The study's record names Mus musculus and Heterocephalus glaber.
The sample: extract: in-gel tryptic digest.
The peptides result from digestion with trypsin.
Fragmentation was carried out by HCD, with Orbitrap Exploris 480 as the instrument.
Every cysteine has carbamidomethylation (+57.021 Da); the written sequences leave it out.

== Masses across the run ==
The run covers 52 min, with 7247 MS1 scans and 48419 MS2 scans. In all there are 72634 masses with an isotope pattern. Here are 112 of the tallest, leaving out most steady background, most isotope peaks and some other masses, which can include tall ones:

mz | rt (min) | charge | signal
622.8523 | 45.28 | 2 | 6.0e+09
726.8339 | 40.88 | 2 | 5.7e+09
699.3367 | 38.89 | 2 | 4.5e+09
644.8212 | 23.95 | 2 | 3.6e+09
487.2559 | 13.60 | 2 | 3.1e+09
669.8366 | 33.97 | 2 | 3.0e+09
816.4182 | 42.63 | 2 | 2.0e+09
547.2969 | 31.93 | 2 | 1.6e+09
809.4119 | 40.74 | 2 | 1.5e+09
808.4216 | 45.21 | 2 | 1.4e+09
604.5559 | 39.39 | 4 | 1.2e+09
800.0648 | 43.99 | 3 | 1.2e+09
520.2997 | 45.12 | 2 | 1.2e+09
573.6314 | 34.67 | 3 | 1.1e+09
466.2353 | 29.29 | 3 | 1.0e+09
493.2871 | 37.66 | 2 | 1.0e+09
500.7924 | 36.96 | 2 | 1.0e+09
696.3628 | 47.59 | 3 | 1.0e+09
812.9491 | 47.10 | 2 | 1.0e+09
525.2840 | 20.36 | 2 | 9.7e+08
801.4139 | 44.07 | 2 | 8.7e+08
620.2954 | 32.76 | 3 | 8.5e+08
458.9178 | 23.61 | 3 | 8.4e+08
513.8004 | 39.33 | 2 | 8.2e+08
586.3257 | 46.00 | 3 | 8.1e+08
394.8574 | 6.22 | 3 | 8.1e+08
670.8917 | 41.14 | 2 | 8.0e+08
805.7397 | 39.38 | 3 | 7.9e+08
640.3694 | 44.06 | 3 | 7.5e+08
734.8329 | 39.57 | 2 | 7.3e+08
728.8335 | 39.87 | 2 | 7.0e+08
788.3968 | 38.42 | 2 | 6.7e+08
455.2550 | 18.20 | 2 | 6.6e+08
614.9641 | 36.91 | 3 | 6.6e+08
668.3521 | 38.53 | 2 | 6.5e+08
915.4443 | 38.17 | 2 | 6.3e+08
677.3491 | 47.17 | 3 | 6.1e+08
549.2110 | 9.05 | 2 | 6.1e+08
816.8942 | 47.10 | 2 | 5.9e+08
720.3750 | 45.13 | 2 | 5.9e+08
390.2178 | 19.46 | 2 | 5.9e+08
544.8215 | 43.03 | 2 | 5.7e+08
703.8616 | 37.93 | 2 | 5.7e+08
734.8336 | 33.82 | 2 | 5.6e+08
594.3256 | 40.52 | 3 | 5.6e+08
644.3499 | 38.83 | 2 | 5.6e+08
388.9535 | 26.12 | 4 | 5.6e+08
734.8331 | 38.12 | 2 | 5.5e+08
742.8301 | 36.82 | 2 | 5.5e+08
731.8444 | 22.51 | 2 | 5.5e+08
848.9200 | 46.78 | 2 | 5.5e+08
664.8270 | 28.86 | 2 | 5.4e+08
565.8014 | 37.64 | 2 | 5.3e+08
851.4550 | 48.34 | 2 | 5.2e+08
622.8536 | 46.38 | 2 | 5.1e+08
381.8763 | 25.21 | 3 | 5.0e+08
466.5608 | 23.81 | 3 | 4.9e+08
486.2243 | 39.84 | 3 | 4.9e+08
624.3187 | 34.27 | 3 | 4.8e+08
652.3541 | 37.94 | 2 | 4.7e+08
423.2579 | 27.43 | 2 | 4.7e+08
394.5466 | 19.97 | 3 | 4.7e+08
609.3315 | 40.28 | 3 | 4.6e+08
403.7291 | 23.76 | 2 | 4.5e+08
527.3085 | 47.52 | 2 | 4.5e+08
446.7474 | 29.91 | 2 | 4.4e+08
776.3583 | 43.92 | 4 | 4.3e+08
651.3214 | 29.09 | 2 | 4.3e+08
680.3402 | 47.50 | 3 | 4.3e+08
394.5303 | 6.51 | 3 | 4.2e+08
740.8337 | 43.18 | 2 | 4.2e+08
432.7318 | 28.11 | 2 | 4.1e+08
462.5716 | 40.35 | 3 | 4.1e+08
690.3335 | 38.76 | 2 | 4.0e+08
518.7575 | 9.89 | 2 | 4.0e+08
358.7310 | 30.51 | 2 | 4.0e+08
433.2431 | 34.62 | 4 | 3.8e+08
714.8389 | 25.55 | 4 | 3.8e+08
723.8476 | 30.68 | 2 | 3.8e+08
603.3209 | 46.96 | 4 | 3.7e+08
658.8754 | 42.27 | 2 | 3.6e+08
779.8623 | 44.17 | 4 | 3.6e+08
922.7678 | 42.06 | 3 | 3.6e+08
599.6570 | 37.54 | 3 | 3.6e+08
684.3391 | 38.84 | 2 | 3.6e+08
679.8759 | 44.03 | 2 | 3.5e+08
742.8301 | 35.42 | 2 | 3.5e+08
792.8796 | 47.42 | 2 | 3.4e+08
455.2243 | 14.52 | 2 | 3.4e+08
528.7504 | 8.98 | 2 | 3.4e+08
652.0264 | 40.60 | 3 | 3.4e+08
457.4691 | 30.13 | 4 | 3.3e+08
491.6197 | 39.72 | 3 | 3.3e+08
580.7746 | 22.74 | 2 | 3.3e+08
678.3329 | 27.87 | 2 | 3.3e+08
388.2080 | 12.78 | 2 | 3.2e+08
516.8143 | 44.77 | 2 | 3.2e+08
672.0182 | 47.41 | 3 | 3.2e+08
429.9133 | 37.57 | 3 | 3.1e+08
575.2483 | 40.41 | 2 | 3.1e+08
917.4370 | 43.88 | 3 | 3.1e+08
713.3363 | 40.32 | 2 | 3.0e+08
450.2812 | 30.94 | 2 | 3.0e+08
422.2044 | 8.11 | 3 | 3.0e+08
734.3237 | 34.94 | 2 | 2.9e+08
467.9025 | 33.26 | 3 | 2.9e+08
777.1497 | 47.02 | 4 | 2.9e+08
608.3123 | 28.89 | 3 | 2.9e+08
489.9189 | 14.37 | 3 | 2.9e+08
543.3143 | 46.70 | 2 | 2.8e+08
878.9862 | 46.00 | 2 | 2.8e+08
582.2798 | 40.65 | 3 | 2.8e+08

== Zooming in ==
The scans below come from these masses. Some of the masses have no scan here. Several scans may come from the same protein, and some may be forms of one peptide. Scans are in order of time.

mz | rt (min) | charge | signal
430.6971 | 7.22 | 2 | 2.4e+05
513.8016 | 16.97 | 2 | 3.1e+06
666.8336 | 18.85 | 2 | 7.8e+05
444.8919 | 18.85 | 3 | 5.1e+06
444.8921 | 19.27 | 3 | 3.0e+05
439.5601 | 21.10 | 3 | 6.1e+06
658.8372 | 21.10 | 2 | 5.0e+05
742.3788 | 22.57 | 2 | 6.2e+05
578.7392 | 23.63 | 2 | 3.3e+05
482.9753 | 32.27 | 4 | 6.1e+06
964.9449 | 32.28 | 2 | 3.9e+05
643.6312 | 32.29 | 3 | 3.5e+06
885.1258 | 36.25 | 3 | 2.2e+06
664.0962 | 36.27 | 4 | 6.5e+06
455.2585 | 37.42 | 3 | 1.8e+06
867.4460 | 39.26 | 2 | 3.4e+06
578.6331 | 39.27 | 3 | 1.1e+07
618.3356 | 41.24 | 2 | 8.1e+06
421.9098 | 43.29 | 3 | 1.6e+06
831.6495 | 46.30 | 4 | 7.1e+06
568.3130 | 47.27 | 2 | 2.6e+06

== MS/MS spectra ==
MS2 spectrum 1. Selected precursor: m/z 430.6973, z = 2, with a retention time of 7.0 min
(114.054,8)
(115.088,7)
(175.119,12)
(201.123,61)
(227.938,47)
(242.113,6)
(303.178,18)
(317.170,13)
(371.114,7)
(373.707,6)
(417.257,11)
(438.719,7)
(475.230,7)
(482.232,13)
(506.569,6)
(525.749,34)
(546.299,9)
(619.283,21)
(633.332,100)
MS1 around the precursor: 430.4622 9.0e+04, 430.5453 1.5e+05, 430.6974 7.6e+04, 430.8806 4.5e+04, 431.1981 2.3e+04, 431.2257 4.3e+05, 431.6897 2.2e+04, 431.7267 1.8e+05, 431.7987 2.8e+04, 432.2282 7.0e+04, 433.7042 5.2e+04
Candidates:
1. [Acetyl]-AQGSGDQR, confident, 99%
Explained peaks:
619.283	y6
303.178	y2
175.119	y1
114.054	b1
475.230	y4
242.113	b2

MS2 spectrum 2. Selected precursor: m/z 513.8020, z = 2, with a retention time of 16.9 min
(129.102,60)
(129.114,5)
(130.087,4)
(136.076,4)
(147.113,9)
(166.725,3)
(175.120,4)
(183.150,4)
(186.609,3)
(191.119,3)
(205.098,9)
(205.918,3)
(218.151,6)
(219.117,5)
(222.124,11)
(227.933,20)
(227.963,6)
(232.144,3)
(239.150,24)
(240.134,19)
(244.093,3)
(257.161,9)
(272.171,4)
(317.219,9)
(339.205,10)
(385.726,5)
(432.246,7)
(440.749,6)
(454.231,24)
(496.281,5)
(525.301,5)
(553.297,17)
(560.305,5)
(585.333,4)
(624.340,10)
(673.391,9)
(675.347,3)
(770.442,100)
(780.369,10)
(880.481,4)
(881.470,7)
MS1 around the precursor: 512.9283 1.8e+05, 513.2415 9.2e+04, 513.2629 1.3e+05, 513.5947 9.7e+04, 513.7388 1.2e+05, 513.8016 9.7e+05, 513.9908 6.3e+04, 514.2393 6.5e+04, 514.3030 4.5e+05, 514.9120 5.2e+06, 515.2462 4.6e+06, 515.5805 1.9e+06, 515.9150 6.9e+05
Candidates:
1. KQPLQDVAK, confident, 99%
Explained peaks:
770.442	y7
129.102	y1-H2O
454.231	int(PLQD)
239.150	b2-H2O
240.134	b2-NH3
553.297	int(PLQDV)
624.340	int(PLQDVA)
339.205	int(QPL)
147.113	y1
317.219	y3
673.391	y6
257.161	b2
432.246	y4
881.470	y8-NH3
440.749	b8++
218.151	y2
560.305	y5
385.726	y7++
130.087	y1-NH3
244.093	int(QD)

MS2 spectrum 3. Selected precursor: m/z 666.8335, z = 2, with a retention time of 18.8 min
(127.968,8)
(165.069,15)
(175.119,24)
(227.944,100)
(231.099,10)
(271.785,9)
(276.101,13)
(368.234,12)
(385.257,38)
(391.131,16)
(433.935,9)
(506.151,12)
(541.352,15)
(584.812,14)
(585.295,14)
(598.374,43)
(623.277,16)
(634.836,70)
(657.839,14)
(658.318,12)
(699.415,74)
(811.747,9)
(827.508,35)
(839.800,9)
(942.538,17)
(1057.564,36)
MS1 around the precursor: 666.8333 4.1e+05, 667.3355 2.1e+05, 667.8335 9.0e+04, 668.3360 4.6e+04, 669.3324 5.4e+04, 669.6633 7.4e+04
Candidates:
1. M[Oxidation]QDDKTGGVPIR, confident, 99%
Explained peaks:
699.415	y7
634.836	prec-CH4SO++
598.374	y6
385.257	y3
1057.564	y10
827.508	y8
175.119	y1
942.538	y9
391.131	b3
541.352	y5
584.812	y11-NH3++
657.839	prec-H2O++
276.101	b2
506.151	b4
368.234	y3-NH3
658.318	prec-NH3++

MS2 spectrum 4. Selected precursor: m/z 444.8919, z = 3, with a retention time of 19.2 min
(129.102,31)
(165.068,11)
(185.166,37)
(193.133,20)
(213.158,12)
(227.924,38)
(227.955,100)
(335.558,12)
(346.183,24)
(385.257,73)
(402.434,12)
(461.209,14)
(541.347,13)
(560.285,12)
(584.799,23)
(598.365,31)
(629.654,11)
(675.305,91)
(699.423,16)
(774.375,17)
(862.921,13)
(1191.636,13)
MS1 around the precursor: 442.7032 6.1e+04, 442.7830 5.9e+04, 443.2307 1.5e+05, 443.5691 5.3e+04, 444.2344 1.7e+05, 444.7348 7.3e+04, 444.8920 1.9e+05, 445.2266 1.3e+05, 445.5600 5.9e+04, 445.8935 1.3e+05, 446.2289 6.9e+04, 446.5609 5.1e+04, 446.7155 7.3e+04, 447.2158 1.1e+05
The same neutral mass as scan 3, at another charge and at about the same time. The peaks in common include scan 3's y3, y5, y6 and y7.
Candidates:
1. M[Oxidation]QDDKTGGVPIR, probable, 90%
Explained peaks:
385.257	y3
598.365	y6
584.799	y11-NH3++
193.133	y3++
699.423	y7
541.347	y5

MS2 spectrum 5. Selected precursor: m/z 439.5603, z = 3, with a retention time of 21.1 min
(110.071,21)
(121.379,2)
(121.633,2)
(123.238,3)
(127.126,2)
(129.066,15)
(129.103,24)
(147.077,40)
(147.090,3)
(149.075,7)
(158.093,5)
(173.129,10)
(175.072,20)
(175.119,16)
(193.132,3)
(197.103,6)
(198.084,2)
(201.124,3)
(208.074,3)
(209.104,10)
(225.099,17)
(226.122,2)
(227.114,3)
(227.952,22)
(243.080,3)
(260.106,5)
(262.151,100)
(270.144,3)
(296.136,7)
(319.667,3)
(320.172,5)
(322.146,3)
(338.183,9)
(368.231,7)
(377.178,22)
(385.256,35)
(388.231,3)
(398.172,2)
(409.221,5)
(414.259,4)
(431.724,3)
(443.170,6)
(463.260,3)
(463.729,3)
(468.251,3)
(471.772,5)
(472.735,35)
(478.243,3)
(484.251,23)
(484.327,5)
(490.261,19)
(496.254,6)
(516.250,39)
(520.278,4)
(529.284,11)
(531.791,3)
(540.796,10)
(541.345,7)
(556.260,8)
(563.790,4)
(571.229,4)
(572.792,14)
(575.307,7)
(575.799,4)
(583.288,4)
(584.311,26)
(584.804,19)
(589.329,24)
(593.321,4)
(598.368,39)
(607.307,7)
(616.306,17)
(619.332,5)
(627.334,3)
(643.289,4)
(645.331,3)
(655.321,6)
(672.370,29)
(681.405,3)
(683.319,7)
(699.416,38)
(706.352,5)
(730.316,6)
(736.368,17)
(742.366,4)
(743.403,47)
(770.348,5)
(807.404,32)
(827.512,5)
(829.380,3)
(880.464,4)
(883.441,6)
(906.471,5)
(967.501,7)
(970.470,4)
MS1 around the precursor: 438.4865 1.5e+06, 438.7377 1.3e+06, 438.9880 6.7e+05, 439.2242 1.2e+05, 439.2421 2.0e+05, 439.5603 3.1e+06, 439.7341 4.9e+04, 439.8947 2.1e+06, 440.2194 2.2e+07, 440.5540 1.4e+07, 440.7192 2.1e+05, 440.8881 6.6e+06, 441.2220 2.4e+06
Compared with scan 3, this peptide measures about 15.99 Da lighter. Recurring here: scan 3's y1, y3, y5, y6, y7 and y8. Moved by the same mass: that scan's b2 to 260.106.
Candidates:
1. MQDDKTGGVPIR, confident, 99%
Explained peaks:
598.368	y6
699.416	y7
385.256	y3
584.311	y11-H2O++
584.804	y11-NH3++
175.119	y1
529.284	y10++
368.231	y3-NH3
541.345	y5
158.093	y1-NH3
827.512	y8
471.772	y9++
260.106	b2
484.327	y4
414.259	y8++
593.321	y11++
520.278	y10-H2O++
243.080	b2-NH3
681.405	y7-H2O
193.132	y3++
463.260	y9-NH3++
Apparently also in the isolation window: SSLSHAM[Oxidation]VIDSR, charge 3, m/z 440.22; its peaks: b2 175.072, y2 262.151, y3 377.178, y4 490.261, b6 583.288, y5 589.329, b7 730.316, y6 736.368, y7 807.404

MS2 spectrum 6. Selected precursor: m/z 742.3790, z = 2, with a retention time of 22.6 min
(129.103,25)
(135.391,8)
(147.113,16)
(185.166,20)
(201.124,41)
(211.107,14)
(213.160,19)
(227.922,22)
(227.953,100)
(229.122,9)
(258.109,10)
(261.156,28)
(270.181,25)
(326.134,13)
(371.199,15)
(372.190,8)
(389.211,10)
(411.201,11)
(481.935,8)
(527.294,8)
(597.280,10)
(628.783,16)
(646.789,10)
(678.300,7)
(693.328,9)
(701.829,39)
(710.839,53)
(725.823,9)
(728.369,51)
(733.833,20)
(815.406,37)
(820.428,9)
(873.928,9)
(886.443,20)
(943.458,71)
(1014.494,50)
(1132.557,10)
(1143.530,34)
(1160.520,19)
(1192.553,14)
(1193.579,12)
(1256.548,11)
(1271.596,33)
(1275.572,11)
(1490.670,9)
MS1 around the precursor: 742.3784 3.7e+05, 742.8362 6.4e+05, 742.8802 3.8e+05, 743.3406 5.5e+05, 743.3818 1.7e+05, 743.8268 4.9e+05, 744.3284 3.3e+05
Candidates:
1. VLGAEAGASPAQGEAR, confident, 99%
Explained peaks:
943.458	y10
728.369	y7
1014.494	y11
815.406	y8
1143.530	y12
1271.596	y14
270.181	b3
886.443	y9
185.166	a2
213.160	b2
258.109	int(GAE)

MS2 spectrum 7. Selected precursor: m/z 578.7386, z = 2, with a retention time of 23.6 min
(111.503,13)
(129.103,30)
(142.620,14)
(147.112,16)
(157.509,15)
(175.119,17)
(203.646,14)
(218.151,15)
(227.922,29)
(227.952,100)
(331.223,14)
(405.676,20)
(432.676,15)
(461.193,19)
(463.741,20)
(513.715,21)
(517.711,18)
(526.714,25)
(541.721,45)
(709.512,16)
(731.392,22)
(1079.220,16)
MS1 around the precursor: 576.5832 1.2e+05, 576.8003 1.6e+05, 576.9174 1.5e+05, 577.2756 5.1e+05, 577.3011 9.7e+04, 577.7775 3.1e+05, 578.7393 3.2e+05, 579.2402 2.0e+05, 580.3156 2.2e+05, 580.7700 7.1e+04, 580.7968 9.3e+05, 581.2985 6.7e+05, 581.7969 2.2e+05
Candidates: unidentified

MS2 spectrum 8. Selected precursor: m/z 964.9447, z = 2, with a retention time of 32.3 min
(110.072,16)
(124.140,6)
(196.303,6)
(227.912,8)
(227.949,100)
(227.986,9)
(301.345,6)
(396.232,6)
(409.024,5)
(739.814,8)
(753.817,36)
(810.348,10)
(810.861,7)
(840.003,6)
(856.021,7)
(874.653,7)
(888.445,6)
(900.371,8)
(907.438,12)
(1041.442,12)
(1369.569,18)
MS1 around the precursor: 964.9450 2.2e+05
Candidates:
1. DGGRYTFEDAQEHIYK, probable, 90%
Explained peaks:
753.817	b13++
1369.569	b12
110.072	imm. H
1041.442	b9
907.438	y15++
810.348	b14++
888.445	y7

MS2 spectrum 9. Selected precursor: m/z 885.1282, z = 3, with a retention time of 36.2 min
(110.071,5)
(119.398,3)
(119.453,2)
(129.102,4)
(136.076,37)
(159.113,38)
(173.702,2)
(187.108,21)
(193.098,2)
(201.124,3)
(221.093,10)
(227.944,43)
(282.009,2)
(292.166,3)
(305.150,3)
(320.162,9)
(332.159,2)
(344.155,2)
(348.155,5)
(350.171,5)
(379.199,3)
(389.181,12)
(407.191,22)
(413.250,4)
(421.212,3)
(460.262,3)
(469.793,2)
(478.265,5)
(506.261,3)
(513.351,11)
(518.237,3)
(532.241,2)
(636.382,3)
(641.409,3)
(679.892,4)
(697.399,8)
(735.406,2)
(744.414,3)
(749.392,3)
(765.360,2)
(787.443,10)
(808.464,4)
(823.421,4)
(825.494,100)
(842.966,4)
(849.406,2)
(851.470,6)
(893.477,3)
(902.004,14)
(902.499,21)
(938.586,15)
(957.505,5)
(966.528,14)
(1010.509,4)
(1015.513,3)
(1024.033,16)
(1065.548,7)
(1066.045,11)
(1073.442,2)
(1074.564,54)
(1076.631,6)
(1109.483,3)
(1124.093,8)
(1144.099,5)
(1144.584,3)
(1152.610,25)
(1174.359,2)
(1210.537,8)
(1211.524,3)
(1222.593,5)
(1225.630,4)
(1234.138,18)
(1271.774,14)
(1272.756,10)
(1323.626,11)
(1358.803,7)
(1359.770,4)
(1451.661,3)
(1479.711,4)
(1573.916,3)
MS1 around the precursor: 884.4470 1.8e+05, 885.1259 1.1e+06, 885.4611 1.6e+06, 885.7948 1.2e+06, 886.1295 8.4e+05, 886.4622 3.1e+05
Candidates:
1. SVYGVTDETQSQSPVHIPSQPIRK, confident, 99%
Explained peaks:
825.494	y7
1074.564	y19++
159.113	a2
136.076	imm. Y
1152.610	y21++
407.191	b4
187.108	b2
902.499	y16++ iso1
1234.138	y22++
1024.033	y18++
938.586	y8
1271.774	y11
966.528	y17++
902.004	y16++
389.181	b4-H2O
513.351	y4
1066.045	y19-NH3++
221.093	int(YG)
787.443	y14++
320.162	int(VYG)
1124.093	y20++
1065.548	y19-H2O++
1358.803	y12
851.470	y15++
1144.099	y21-NH3++
478.265	a5
350.171	b3
110.071	imm. H
957.505	y17-H2O++
679.892	y12++
842.966	y15-NH3++
413.250	y7++
129.102	y1-H2O
808.464	y7-NH3
1225.630	y22-NH3++
636.382	y11++
893.477	y16-NH3++
201.124	int(VT)
641.409	y5
1015.513	y18-NH3++
506.261	b5
379.199	a4
469.793	y8++
344.155	int(QSQ)
193.098	int(YG-CO)
849.406	b16-H2O++
332.159	b3-H2O
735.406	y13-NH3++

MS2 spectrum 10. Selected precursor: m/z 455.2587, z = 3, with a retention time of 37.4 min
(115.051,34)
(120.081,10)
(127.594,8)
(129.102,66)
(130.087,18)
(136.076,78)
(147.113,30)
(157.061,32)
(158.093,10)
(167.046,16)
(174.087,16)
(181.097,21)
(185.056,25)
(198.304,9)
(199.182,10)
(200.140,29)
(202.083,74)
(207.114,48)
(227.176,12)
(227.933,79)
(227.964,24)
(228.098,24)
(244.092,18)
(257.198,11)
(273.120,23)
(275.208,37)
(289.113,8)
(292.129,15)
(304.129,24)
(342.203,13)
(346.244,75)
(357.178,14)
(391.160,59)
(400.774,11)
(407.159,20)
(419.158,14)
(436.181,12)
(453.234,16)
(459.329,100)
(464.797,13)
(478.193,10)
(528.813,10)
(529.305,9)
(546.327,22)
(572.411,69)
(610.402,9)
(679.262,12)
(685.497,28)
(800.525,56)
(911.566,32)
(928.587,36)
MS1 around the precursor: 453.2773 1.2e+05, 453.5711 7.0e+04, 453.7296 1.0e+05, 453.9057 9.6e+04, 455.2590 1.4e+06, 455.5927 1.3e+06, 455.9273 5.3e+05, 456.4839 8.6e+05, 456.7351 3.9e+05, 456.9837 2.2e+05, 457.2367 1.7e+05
Candidates:
1. SNAYQDLLLAKK, confident, 99%
Explained peaks:
459.329	y4
136.076	imm. Y
346.244	y3
202.083	b2
572.411	y5
129.102	y1-H2O
800.525	y7
275.208	y2
928.587	y8
911.566	y8-NH3
147.113	y1
200.140	int(AK)
685.497	y6
185.056	b2-NH3
273.120	b3
546.327	y9++
407.159	int(YQD)
130.087	y1-NH3
244.092	int(QD)
174.087	a2
292.129	int(YQ)
357.178	int(QDL)
419.158	b4-NH3
464.797	y8++
342.203	int(DLL)
679.262	b6
436.181	b4
227.176	int(LL)
257.198	y2-H2O
199.182	int(LL-CO)
478.193	int(AYQD)

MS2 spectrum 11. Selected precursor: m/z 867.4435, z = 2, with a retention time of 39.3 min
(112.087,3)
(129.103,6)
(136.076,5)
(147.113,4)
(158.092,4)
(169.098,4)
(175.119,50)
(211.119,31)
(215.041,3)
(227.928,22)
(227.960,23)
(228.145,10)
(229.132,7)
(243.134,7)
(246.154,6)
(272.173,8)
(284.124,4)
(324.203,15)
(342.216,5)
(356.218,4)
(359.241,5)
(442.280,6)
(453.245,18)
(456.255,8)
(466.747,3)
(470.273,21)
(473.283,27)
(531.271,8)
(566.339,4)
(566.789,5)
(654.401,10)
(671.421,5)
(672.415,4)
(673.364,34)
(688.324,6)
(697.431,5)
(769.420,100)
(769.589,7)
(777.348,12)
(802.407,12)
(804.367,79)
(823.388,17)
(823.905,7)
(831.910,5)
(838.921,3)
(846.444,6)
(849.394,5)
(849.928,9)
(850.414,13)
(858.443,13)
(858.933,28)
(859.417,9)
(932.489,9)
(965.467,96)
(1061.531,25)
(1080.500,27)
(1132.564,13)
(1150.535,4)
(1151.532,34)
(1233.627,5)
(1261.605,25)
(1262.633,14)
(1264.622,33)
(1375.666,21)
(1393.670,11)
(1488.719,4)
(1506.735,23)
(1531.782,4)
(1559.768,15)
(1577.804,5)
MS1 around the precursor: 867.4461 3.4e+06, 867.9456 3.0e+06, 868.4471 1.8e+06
Candidates:
1. ARLELADYEAENLAR, confident, 99%
Explained peaks:
769.420	b7
965.467	y8
175.119	y1
1151.532	y10
673.364	y6
1264.622	y11
211.119	b2-NH3
858.933	prec-NH3++
473.283	y4
1080.500	y9
1261.605	b11
1061.531	b9
1506.735	y13
1375.666	b12
470.273	b4
453.245	b4-NH3
1559.768	b14
324.203	b3-NH3
858.443	prec-H2O++
1132.564	b10
802.407	y7
1393.670	y12
228.145	b2
654.401	b6
932.489	b8
456.255	y4-NH3
531.271	b9++
229.132	y2-NH3
243.134	int(LE)
442.280	a4
688.324	b12++
246.154	y2
566.789	b10++
342.216	y3-NH3
136.076	imm. Y
359.241	y3
831.910	y14++
158.092	y1-NH3
1531.782	a14
1488.719	b13
356.218	int(LEL)
566.339	b5-NH3
112.087	imm. R-NH3
466.747	b8++

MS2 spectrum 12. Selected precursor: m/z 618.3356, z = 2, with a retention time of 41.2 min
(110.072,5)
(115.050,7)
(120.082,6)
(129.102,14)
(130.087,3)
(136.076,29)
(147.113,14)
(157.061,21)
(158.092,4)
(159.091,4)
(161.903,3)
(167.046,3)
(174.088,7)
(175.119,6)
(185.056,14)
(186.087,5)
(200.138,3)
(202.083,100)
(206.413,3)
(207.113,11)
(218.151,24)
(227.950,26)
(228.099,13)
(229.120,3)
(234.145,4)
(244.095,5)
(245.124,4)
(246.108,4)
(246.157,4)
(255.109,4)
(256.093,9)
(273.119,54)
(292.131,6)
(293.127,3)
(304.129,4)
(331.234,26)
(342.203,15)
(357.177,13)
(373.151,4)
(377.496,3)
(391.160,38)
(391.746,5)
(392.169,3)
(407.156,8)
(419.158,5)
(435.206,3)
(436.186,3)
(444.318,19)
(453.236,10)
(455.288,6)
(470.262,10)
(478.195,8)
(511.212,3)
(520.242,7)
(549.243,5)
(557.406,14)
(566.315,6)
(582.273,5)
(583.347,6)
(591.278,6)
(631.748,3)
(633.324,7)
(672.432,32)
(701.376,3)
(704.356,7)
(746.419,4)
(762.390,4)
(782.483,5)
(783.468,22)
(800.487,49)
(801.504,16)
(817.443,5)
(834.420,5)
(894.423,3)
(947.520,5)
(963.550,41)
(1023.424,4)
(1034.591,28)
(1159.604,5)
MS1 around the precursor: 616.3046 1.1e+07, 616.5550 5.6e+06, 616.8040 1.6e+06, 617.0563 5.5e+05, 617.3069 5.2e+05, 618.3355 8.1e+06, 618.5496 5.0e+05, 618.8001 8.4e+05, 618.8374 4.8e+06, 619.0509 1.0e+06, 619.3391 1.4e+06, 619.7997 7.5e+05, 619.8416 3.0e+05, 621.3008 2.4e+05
Against scan 10, the neutral mass is about 128.10 Da lighter. The peaks in common include scan 10's b2, b3, b4 and y1. Moved by the same mass: scan 10's y3 to 218.151 (y2 here), y4 to 331.234 (y3 here), y5 to 444.318 (y4 here), y6 to 557.406 (y5 here), y7 to 672.432 (y6 here).
Candidates:
1. SNAYQDLLLAK, confident, 99%
Explained peaks:
202.083	b2
273.119	b3
800.487	y7
963.550	y8
672.432	y6
136.076	imm. Y
1034.591	y9
331.234	y3
218.151	y2
783.468	y7-NH3
444.318	y4
342.203	int(DLL)
557.406	y5
129.102	y1-H2O
147.113	y1
185.056	b2-NH3
357.177	int(QDL)
470.262	int(QDLL)
256.093	b3-NH3
407.156	int(YQD)
478.195	int(AYQD)
174.088	a2
520.242	int(YQDL)
292.131	int(YQ)
455.288	int(DLLL)
782.483	y7-H2O
419.158	b4-NH3
244.095	int(QD)
391.746	y7-H2O++
186.087	int(NA)
255.109	b3-H2O
158.092	int(NA-CO)
245.124	a3
130.087	y1-NH3
229.120	int(DL)
436.186	b4
200.138	y2-H2O

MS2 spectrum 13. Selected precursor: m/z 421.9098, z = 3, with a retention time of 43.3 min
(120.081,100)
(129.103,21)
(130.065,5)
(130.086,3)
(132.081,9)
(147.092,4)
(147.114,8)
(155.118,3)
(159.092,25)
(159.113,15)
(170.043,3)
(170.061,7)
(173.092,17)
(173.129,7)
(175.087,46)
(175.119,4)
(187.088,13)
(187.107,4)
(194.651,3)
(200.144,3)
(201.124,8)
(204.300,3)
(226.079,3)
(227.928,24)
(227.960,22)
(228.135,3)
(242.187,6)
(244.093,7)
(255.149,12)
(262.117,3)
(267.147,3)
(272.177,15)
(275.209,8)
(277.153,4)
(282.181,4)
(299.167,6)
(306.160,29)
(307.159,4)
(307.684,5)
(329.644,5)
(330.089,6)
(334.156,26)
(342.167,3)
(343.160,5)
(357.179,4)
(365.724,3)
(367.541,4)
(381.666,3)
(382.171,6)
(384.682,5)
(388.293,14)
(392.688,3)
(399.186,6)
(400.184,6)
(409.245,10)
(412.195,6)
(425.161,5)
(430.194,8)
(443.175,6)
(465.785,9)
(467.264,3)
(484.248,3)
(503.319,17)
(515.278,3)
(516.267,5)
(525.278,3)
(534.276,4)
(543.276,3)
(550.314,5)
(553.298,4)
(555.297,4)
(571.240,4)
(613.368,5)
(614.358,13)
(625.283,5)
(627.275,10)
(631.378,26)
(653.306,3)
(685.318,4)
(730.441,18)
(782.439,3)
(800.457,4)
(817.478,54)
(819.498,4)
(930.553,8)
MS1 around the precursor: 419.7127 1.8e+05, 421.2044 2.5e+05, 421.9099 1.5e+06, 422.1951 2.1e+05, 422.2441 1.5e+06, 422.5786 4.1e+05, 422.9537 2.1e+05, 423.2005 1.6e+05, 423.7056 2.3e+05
Candidates:
1. FWLSVQDLKK, confident, 99%
Explained peaks:
120.081	imm. F
817.478	y7
306.160	a2
631.378	y5
334.156	b2
159.092	imm. W
129.103	y1-H2O
730.441	y6
503.319	y4
159.113	int(SV-CO)
388.293	y3
614.358	y5-NH3
409.245	y7++
465.785	y8++
147.114	y1
275.209	y2
430.194	int(SVQD)
930.553	y8
201.124	int(LS)
173.129	int(LS-CO)
244.093	int(QD)
242.187	int(LK)
613.368	y5-H2O
516.267	b4-H2O
550.314	y9-NH3++
343.160	int(VQD)
307.684	y5-NH3++
187.107	int(SV)
357.179	int(QDL)
534.276	b4
800.457	y7-NH3
130.086	y1-NH3
228.135	int(VQ)
365.724	y6++
194.651	y3++

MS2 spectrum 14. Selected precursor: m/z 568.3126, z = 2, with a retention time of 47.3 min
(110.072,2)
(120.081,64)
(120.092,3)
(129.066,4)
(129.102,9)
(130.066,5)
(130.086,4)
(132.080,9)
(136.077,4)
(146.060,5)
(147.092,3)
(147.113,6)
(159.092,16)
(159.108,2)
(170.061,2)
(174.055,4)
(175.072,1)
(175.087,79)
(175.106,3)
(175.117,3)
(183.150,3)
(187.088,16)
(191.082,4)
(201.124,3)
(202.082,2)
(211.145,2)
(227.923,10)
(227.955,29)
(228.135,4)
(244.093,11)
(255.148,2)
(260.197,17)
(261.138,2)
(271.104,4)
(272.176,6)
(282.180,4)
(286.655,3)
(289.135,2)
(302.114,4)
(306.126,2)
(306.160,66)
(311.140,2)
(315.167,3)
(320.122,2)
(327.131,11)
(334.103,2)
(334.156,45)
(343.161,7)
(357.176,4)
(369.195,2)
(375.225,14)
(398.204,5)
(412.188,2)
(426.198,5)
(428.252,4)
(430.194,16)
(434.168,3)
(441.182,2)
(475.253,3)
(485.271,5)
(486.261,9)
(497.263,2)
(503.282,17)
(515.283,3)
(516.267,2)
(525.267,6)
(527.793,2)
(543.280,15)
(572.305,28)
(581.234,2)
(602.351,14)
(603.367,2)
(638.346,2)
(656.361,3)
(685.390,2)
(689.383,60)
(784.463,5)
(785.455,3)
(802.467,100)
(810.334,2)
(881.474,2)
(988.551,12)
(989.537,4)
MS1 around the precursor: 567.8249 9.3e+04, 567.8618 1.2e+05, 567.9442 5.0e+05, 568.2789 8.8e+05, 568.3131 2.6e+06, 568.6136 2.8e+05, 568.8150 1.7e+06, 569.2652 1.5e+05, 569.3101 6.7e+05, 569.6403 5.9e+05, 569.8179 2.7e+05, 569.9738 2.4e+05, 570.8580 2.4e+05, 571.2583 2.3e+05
Against scan 13, this peptide measures about 128.10 Da lighter. Recurring here: that scan's b2 and y1. Shifted by that mass: scan 13's y3 to 260.197 (y2 here), y4 to 375.225 (y3 here), y5 to 503.282 (y4 here), y6 to 602.351 (y5 here), y7 to 689.383 (y6 here).
Candidates:
1. FWLSVQDLK, confident, 99%
Explained peaks:
802.467	y7
306.160	a2
120.081	imm. F
689.383	y6
334.156	b2
260.197	y2
503.282	y4
159.092	imm. W
430.194	int(SVQD)
375.225	y3
602.351	y5
988.551	y8
244.093	int(QD)
129.102	y1-H2O
486.261	y4-NH3
343.161	int(VQD)
147.113	y1
784.463	y7-H2O
485.271	y4-H2O
357.176	int(QDL)
228.135	int(VQ)
428.252	int(LSVQ)
130.086	y1-NH3
201.124	int(LS)
315.167	int(SVQ)

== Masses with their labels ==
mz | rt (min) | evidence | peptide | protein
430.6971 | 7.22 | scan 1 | [Acetyl]-AQGSGDQR | Rgs6
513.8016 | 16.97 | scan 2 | KQPLQDVAK | Rgs6
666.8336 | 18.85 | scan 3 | M[Oxidation]QDDKTGGVPIR | Rgs6
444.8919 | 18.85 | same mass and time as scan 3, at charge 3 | M[Oxidation]QDDKTGGVPIR | Rgs6
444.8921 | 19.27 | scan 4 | M[Oxidation]QDDKTGGVPIR | Rgs6
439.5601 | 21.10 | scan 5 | MQDDKTGGVPIR | Rgs6
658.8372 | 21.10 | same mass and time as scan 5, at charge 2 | MQDDKTGGVPIR | Rgs6
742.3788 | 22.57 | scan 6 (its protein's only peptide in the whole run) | VLGAEAGASPAQGEAR | Ctu2 (rests on one peptide)
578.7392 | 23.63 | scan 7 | no label | -
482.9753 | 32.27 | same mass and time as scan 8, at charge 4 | DGGRYTFEDAQEHIYK | Rgs6
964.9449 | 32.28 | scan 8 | DGGRYTFEDAQEHIYK | Rgs6
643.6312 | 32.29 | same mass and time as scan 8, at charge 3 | DGGRYTFEDAQEHIYK | Rgs6
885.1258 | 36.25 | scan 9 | SVYGVTDETQSQSPVHIPSQPIRK | Rgs6
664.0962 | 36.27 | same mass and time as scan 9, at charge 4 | SVYGVTDETQSQSPVHIPSQPIRK | Rgs6
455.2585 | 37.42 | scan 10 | SNAYQDLLLAKK | Rgs6
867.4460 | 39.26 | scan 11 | ARLELADYEAENLAR | Rgs6
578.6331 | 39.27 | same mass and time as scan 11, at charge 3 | ARLELADYEAENLAR | Rgs6
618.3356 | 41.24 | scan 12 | SNAYQDLLLAK | Rgs6
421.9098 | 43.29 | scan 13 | FWLSVQDLKK | Rgs6
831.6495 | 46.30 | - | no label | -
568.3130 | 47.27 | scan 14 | FWLSVQDLK | Rgs6

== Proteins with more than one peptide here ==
- Scans 1, 2, 3, 4, 5, 8, 9, 10, 11, 12, 13 and 14: 10 peptides of Regulator of G-protein signaling 6 (Rgs6, Q9Z2H2, Mus musculus). These scans cover residues 2-9, 36-47, 144-158, 232-255, 365-382, 416-431 and 444-455 of its 472 residues.